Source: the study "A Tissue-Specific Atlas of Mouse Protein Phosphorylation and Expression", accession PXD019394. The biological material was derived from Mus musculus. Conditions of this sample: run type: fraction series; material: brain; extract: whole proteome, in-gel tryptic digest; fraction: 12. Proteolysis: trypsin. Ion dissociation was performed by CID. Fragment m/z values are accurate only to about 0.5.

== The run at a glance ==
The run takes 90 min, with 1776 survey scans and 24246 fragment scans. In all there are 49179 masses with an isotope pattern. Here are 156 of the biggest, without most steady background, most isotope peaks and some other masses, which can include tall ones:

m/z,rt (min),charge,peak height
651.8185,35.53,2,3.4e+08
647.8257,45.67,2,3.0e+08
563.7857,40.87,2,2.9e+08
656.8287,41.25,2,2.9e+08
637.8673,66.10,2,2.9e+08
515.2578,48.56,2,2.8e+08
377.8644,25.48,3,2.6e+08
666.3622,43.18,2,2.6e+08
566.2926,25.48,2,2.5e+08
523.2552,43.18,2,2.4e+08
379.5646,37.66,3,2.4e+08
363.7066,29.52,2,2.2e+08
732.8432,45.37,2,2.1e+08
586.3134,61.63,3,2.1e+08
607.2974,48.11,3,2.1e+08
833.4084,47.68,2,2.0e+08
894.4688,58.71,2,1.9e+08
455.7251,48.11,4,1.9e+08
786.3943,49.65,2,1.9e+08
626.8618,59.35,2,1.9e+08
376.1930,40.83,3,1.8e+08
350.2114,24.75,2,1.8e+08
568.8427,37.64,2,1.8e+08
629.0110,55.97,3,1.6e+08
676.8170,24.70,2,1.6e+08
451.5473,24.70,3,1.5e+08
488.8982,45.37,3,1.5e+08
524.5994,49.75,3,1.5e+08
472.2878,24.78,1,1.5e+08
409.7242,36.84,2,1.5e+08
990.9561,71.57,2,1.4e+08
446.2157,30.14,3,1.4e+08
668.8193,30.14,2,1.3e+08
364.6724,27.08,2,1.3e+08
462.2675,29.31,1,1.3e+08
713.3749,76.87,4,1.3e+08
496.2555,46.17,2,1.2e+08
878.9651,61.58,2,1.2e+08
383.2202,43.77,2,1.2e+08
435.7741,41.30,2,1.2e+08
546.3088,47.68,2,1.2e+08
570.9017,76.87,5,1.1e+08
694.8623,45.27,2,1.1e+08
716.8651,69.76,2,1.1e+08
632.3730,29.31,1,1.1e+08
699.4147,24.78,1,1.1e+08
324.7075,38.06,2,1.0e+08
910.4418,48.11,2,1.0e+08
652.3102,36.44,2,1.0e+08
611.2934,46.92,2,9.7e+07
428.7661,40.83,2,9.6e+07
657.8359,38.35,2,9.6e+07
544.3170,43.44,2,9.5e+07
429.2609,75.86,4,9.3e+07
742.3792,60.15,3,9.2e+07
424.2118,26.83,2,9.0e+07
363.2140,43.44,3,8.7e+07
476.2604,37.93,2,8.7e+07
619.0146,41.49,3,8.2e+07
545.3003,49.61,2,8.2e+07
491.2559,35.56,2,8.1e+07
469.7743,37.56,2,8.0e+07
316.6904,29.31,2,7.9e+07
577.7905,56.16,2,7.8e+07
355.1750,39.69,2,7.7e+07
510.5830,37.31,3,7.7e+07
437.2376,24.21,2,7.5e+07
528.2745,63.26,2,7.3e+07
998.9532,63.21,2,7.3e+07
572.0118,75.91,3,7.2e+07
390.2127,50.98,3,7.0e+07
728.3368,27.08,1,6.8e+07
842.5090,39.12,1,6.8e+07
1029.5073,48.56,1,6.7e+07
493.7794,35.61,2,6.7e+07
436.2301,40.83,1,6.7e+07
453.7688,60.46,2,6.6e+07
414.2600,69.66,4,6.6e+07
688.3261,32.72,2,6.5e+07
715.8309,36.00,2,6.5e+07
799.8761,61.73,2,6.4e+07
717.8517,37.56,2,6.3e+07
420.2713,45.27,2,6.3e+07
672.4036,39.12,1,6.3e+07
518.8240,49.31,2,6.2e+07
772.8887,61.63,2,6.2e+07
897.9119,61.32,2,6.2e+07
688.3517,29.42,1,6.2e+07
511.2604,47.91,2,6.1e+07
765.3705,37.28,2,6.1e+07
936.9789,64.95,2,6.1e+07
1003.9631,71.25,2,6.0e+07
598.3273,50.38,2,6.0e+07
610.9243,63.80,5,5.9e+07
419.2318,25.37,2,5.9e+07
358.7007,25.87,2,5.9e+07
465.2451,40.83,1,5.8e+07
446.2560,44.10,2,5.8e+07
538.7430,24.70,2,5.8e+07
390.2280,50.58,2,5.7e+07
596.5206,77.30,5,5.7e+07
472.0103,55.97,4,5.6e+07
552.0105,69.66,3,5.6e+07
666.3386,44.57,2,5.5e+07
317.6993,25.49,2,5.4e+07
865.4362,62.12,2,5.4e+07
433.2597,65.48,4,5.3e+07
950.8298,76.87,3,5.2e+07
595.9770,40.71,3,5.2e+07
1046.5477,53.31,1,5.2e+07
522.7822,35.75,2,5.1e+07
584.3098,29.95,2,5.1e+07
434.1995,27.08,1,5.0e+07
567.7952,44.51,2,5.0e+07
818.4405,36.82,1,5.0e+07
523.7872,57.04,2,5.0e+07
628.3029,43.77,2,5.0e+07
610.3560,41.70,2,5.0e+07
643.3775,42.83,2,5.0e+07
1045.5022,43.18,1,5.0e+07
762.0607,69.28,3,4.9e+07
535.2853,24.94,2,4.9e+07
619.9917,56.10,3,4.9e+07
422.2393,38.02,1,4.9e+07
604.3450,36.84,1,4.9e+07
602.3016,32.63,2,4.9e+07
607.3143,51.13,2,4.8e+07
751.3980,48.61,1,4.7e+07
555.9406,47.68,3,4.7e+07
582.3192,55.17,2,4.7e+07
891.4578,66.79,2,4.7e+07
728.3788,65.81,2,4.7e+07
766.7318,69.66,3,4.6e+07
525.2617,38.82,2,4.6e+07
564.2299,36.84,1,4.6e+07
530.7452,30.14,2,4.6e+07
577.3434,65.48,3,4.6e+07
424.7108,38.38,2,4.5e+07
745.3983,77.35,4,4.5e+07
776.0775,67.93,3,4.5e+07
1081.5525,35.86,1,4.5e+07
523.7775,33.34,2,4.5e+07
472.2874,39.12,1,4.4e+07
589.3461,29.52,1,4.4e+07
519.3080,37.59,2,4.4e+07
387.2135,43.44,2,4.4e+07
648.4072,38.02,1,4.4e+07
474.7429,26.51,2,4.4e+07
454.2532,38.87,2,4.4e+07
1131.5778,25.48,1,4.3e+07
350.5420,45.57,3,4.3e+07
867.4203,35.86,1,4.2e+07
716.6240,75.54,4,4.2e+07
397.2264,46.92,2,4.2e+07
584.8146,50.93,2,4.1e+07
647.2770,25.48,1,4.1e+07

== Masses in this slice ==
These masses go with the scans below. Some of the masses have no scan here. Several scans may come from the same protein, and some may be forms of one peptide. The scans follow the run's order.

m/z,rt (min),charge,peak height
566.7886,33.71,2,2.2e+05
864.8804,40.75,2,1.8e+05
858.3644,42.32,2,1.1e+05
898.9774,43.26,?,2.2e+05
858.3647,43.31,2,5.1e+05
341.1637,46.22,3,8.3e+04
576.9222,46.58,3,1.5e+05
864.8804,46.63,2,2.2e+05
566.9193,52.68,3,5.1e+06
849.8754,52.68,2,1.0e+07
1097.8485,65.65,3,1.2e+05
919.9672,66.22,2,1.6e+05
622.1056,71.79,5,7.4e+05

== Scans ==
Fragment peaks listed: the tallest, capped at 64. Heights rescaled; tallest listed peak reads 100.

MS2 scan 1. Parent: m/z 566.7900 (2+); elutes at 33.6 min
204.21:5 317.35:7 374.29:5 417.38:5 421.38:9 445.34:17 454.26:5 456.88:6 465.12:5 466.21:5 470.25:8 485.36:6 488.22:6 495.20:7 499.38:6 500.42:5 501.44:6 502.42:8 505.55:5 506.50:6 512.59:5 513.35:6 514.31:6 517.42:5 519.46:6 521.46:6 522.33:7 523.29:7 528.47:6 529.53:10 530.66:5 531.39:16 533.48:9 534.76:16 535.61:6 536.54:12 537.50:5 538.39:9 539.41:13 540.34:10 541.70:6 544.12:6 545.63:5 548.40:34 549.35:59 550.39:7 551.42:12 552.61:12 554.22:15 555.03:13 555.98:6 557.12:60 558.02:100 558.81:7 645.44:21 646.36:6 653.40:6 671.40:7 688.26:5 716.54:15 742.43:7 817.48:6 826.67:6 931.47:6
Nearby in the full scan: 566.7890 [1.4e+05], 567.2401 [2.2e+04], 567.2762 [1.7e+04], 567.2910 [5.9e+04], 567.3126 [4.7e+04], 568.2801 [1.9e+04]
Call: SNNTASIAQAR 0.99
Protein: Guanine nucleotide-binding protein G(I)/G(S)/G(O) subunit gamma-2 (Gng2, P63213)
Annotated peaks:
374.29,y3
445.34,y4
645.44,y6
716.54,y7
817.48,y8
931.47,y9
417.38,b4
488.22,b5
688.26,b7
470.25,b5-H2O
671.40,b7-NH3
742.43,b8-NH3
558.02,precursor-H2O++
646.36,y6 isotope

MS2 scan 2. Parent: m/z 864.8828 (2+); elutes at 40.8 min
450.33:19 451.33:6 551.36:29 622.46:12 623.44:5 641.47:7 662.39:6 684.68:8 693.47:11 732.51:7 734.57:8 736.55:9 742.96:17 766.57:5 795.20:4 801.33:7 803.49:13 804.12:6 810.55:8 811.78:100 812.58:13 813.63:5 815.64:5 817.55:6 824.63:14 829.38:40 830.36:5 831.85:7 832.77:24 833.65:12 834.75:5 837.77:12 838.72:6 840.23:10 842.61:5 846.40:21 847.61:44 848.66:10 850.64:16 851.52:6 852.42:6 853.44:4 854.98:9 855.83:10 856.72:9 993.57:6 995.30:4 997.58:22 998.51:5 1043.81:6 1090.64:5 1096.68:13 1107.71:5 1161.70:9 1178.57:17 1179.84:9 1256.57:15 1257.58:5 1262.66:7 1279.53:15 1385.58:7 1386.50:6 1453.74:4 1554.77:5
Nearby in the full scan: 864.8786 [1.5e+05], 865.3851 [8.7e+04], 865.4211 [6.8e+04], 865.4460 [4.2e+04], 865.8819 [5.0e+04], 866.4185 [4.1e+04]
Call: MIVEC(+57.02)VM(+15.99)NNATC(+71.04)TR 0.90
Protein: Fatty acid-binding protein 5 (Fabp5, Q05816)
Annotated peaks:
450.33,y3
551.36,y4
622.46,y5
736.55,y6
850.64,y7
997.58,y8
1096.68,y9
1256.57,y10
1385.58,y11
693.47,y11++
742.96,y12++
732.51,b6
993.57,b8
1107.71,b9
1178.57,b10
1279.53,b11
1453.74,b12
1554.77,b13
1090.64,b9-NH3
1161.70,b10-NH3
1262.66,b11-NH3
855.83,precursor-H2O++
451.33,y3 isotope
623.44,y5 isotope
998.51,y8 isotope
1257.58,y10 isotope
1386.50,y11 isotope

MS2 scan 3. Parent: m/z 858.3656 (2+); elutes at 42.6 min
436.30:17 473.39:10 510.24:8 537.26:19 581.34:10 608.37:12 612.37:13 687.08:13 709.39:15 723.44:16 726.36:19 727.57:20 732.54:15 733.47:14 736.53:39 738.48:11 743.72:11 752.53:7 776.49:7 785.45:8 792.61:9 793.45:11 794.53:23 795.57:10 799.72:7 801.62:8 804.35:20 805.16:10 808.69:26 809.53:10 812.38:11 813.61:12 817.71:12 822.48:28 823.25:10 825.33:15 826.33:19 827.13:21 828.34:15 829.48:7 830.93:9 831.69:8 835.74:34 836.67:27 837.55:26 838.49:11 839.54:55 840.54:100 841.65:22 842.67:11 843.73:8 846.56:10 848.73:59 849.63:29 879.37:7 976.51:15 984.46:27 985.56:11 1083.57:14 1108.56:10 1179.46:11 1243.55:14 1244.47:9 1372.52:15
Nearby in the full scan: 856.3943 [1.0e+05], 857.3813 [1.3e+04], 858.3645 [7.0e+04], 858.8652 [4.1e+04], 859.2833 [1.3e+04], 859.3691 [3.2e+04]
Against scan 2, this peptide measures about 13.03 Da lighter. Recurring here: that scan's b6. Moved by the same mass: that scan's y6 to 723.44, y8 to 984.46, y9 to 1083.57, y10 to 1243.55, y11 to 1372.52.
Call: MIVEC(+57.02)VM(+15.99)NN(+0.98)ATC(+57.02)TR 0.90; else MIVEC(+57.02)VM(+15.99)N(+0.98)NATC(+57.02)TR 0.10
The doubt is over which residue is modified.
Protein: Fatty acid-binding protein 5 (Fabp5, Q05816)
Annotated peaks, taking the likeliest candidate:
436.30,y3
537.26,y4
608.37,y5
723.44,y6
984.46,y8
1083.57,y9
1243.55,y10
1372.52,y11
687.08,y11++
736.53,y12++
473.39,b4
732.54,b6
879.37,b7
1108.56,b9
1179.46,b10
976.51,b8-NH3
985.56,y8 isotope
1244.47,y10 isotope

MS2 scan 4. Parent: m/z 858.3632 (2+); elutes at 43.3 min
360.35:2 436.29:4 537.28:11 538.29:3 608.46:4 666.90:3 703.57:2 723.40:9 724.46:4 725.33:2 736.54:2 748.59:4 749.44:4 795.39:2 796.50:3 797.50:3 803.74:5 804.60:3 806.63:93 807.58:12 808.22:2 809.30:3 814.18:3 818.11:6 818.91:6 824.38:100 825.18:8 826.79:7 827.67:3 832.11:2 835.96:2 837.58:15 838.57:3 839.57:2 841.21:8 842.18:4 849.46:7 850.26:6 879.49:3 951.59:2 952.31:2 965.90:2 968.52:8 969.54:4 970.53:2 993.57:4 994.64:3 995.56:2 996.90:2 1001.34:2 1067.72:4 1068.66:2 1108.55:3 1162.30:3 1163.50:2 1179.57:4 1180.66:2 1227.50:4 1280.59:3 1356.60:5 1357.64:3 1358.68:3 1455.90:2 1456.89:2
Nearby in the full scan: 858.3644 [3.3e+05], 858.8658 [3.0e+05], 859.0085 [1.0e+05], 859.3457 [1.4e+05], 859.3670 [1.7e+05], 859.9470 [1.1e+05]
Same precursor as scan 3. A modification may sit on another residue here, which would move the fragments between the two sites. Recurring here: scan 3's b7, b9, b10, y3, y4, y5 and y6.
Call: M(+15.99)IVEC(+57.02)VMNN(+0.98)ATC(+57.02)TR 0.90; else M(+15.99)IVEC(+57.02)VMN(+0.98)NATC(+57.02)TR 0.05
The doubt is over which residue is modified.
Protein: Fatty acid-binding protein 5 (Fabp5, Q05816)
Annotated peaks, taking the likeliest candidate:
436.29,y3
537.28,y4
608.46,y5
723.40,y6
837.58,y7
968.52,y8
1067.72,y9
1227.50,y10
1356.60,y11
748.59,b6
879.49,b7
993.57,b8
1108.55,b9
1179.57,b10
1280.59,b11
849.46,precursor-H2O++
538.29,y4 isotope
724.46,y6 isotope
838.57,y7 isotope
969.54,y8 isotope
994.64,b8 isotope
1068.66,y9 isotope
1180.66,b10 isotope
1357.64,y11 isotope

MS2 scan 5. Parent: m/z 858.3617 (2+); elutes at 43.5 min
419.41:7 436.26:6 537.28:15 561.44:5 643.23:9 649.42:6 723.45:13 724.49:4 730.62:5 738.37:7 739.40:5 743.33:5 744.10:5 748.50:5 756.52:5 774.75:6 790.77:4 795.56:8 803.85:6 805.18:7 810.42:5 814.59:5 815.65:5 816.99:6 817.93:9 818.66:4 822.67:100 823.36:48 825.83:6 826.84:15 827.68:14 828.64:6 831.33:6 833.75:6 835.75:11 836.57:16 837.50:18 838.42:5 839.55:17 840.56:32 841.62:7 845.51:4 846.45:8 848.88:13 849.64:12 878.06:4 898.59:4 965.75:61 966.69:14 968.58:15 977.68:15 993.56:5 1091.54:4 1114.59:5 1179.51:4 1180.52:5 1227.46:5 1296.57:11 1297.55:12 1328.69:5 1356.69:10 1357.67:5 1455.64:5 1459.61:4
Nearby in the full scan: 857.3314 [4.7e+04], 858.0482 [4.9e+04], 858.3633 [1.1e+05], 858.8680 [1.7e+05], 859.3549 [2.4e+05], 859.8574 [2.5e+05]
Same precursor as scan 4 and at about the same time. Shared peaks include that scan's b8, b10, y3, y4, y6, y7, y8 and y11.
Call: M(+15.99)IVEC(+57.02)VMNN(+0.98)ATC(+57.02)TR 0.85
Protein: Fatty acid-binding protein 5 (Fabp5, Q05816)
Annotated peaks:
436.26,y3
537.28,y4
723.45,y6
837.50,y7
968.58,y8
1356.69,y11
1455.64,y12
649.42,b5
748.50,b6
993.56,b8
1179.51,b10
1091.54,b9-NH3
724.49,y6 isotope
838.42,y7 isotope
1357.67,y11 isotope

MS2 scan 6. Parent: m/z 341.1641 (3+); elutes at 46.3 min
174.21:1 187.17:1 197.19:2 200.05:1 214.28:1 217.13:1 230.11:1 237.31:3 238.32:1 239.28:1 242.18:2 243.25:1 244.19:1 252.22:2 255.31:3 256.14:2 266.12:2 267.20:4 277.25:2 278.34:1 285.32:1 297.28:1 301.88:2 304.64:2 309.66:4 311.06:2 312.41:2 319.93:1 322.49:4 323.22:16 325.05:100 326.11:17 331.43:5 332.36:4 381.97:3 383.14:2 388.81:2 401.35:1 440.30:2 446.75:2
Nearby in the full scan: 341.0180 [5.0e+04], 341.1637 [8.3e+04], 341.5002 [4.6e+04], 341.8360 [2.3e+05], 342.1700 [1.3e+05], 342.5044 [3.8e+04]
Call: QMIDC(+57.02)LNK 0.80
Protein: Serine/threonine-protein kinase 31 (Stk31, Q99MW1), if the peptide is right
Annotated peaks:
381.97,y6++
325.05,y5++ or b5++

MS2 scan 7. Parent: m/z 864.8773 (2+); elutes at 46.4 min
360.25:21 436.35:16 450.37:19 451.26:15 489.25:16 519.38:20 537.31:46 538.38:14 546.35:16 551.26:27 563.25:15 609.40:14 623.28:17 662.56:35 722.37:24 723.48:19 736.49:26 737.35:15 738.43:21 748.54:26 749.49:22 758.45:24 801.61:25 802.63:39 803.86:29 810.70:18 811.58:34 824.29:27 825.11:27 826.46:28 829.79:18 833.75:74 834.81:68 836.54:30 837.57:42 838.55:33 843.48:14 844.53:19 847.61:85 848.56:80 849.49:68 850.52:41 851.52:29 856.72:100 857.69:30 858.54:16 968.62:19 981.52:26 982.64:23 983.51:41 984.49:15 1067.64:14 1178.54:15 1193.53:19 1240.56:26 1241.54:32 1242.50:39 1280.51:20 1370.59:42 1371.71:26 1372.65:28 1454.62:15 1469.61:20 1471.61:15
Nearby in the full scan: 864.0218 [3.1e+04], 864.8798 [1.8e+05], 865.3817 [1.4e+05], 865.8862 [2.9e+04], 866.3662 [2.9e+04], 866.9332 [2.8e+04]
The same precursor as scan 2, but 6 min later. A modification may sit on another residue here, which would move the fragments between the two sites. Recurring here: scan 2's b10, y3, y4 and y6.
Call: M(+15.99)IVEC(+57.02)VMNNATC(+71.04)TR 0.60
Protein: Fatty acid-binding protein 5 (Fabp5, Q05816), if the peptide is right
Annotated peaks:
450.37,y3
551.26,y4
736.49,y6
981.52,y8
1240.56,y10
360.25,b3
489.25,b4
748.54,b6
1178.54,b10
856.72,precursor-NH3++
737.35,y6 isotope

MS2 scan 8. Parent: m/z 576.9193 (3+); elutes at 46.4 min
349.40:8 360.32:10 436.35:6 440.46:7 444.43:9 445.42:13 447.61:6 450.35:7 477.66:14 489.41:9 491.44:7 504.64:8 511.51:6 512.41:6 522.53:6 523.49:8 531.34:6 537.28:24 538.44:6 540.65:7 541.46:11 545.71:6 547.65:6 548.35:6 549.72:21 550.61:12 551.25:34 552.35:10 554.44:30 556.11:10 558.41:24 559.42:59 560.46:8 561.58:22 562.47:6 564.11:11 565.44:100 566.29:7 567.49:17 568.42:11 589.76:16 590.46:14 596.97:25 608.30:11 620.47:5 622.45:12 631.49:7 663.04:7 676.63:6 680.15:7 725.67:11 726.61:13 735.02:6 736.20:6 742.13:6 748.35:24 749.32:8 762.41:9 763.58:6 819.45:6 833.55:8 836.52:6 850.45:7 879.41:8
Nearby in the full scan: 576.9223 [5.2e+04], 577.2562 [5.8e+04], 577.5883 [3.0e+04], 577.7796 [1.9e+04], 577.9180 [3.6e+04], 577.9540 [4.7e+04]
Same neutral mass as scan 2, at another charge, but 6 min later. A modification may sit on another residue here, which would move the fragments between the two sites. Shared peaks include that scan's y3, y4, y5 and y7.
Call: M(+15.99)IVEC(+57.02)VMNNATC(+71.04)TR 0.70
Protein: Fatty acid-binding protein 5 (Fabp5, Q05816), if the peptide is right
Annotated peaks:
450.35,y3
551.25,y4
622.45,y5
850.45,y7
491.44,y8++
735.02,y12++
360.32,b3
489.41,b4
748.35,b6
879.41,b7
554.44,b9++
589.76,b10++
552.35,y4 isotope
749.32,b6 isotope

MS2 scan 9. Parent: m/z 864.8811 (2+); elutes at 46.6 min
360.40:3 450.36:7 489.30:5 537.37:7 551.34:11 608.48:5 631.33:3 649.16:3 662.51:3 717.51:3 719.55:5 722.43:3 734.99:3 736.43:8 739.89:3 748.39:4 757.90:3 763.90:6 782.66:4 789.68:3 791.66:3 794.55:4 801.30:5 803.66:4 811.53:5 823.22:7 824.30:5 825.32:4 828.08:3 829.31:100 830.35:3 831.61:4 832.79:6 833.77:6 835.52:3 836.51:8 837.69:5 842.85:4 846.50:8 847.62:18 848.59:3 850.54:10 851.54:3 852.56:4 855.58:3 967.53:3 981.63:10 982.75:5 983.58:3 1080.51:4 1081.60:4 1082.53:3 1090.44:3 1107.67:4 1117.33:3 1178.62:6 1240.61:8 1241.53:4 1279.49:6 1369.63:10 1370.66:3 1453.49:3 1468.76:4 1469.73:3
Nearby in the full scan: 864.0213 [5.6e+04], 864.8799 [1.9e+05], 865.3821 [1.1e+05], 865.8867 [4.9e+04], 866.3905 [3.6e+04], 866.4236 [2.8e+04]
Same precursor as scan 2, but 6 min later. A modification may sit on another residue here, which would move the fragments between the two sites. Shared peaks include scan 2's b9, b10, y3, y4, y6 and y7.
Call: M(+15.99)IVEC(+57.02)VMNNATC(+71.04)TR 0.90
Protein: Fatty acid-binding protein 5 (Fabp5, Q05816)
Annotated peaks:
450.36,y3
551.34,y4
736.43,y6
850.54,y7
981.63,y8
1080.51,y9
1240.61,y10
1369.63,y11
1468.76,y12
734.99,y12++
360.40,b3
489.30,b4
748.39,b6
1107.67,b9
1178.62,b10
631.33,b5-H2O
1090.44,b9-NH3
982.75,y8 isotope
1241.53,y10 isotope
1370.66,y11 isotope
1469.73,y12 isotope

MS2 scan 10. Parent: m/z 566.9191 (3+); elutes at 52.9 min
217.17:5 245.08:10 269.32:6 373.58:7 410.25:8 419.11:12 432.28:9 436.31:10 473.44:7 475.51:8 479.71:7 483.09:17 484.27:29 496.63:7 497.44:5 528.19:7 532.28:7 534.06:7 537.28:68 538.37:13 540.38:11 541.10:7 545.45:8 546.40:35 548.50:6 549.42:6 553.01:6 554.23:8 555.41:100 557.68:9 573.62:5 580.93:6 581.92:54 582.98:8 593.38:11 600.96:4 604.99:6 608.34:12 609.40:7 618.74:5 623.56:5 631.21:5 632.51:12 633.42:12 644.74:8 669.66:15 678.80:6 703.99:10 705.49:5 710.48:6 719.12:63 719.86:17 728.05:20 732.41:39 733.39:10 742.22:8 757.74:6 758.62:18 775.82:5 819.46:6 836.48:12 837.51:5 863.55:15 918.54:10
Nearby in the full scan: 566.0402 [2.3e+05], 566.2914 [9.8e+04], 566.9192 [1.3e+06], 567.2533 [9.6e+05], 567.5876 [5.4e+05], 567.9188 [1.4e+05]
Relative to scan 4, this peptide measures about 16.98 Da lighter. Recurring here: scan 4's y3, y4 and y5.
Call: MIVEC(+57.02)VMNNATC(+57.02)TR 0.99
Protein: Fatty acid-binding protein 5 (Fabp5, Q05816)
Annotated peaks:
436.31,y3
537.28,y4
269.32,y4++
608.34,y5
836.48,y7
419.11,y7++
484.27,y8++
534.06,y9++
728.05,y12++
473.44,b4
633.42,b5
732.41,b6
863.55,b7
432.28,b7++
546.40,b9++
581.92,b10++
632.51,b11++
819.46,y7-NH3
719.12,y12-H2O++
217.17,a2
538.37,y4 isotope
733.39,b6 isotope
837.51,y7 isotope

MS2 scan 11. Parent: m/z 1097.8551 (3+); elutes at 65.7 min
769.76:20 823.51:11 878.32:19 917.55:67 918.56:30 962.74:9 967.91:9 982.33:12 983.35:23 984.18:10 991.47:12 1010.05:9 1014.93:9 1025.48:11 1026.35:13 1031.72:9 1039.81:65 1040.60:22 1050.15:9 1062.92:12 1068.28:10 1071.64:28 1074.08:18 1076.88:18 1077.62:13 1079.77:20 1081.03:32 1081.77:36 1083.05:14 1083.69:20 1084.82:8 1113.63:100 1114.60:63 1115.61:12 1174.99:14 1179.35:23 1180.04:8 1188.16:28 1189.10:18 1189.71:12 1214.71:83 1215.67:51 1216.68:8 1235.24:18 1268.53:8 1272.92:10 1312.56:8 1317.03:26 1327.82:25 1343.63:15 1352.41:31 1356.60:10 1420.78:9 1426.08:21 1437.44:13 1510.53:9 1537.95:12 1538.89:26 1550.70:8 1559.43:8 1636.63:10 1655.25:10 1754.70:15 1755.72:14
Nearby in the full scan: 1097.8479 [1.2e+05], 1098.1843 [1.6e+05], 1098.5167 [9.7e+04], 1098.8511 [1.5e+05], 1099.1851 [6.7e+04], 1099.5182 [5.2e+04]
Call: no confident match

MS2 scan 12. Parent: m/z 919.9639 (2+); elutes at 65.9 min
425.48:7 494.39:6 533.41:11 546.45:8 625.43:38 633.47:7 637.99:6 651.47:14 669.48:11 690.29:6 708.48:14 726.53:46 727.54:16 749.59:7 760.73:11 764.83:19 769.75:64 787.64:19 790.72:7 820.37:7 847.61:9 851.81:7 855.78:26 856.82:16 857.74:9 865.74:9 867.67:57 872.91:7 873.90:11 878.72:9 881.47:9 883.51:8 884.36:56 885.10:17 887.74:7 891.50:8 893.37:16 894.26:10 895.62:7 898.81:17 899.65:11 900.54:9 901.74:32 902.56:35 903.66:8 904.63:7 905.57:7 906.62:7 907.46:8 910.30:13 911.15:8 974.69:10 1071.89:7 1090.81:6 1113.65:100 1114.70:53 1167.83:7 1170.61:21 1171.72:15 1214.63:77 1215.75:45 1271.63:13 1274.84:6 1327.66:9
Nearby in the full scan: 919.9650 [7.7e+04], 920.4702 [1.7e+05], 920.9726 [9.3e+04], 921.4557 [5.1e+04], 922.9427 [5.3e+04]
Call: ED(+57.02)PLLTPVPASENPFR 0.25; else (+57.02)-EDPLLTPVPASENPFR 0.10; else E(+57.02)DPLLTPVPASENPFR 0.05
The doubt is over which residue is modified.
Protein: Guanine nucleotide-binding protein G(I)/G(S)/G(O) subunit gamma-2 (Gng2, P63213), if the peptide is right
Annotated peaks, taking the likeliest candidate:
533.41,y4
749.59,y6
820.37,y7
1113.65,y10
1214.63,y11
1327.66,y12
769.75,y14++
855.78,y15++
625.43,b5
726.53,b6
1090.81,b10
494.39,b4-H2O
708.48,b6-H2O
727.54,b6 isotope
1114.70,y10 isotope
1215.75,y11 isotope

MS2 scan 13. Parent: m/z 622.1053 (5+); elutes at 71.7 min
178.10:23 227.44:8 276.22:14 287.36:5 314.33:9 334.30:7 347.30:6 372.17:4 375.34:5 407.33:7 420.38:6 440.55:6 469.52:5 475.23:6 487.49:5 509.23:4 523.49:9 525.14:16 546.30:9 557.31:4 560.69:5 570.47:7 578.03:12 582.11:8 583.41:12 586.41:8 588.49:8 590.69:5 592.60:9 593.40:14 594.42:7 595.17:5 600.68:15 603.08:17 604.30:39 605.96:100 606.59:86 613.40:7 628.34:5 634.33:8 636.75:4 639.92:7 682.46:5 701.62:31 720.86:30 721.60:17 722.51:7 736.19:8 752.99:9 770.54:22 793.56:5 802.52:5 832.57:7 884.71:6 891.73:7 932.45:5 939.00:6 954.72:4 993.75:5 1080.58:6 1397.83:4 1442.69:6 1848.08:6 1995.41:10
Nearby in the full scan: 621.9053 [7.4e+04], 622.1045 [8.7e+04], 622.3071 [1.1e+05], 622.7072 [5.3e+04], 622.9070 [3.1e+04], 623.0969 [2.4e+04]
Call: no confident match

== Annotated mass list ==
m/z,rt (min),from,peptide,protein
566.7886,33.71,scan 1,SNNTASIAQAR,Gng2
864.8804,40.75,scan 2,MIVEC(+57.02)VM(+15.99)NNATC(+71.04)TR,Fabp5
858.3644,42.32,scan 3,MIVEC(+57.02)VM(+15.99)NN(+0.98)ATC(+57.02)TR (site uncertain),Fabp5
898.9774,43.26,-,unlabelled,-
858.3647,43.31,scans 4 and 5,M(+15.99)IVEC(+57.02)VMNN(+0.98)ATC(+57.02)TR (site uncertain),Fabp5
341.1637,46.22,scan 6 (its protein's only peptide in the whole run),QMIDC(+57.02)LNK (uncertain),"Stk31, if the peptide is right (rests on one peptide)"
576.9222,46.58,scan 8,M(+15.99)IVEC(+57.02)VMNNATC(+71.04)TR (uncertain),"Fabp5, if the peptide is right"
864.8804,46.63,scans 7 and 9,M(+15.99)IVEC(+57.02)VMNNATC(+71.04)TR,Fabp5
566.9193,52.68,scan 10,MIVEC(+57.02)VMNNATC(+57.02)TR,Fabp5
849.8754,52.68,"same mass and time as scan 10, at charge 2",MIVEC(+57.02)VMNNATC(+57.02)TR,Fabp5
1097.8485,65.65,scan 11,unlabelled,-
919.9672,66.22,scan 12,ED(+57.02)PLLTPVPASENPFR (only a guess),"Gng2, if the peptide is right"
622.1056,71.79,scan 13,unlabelled,-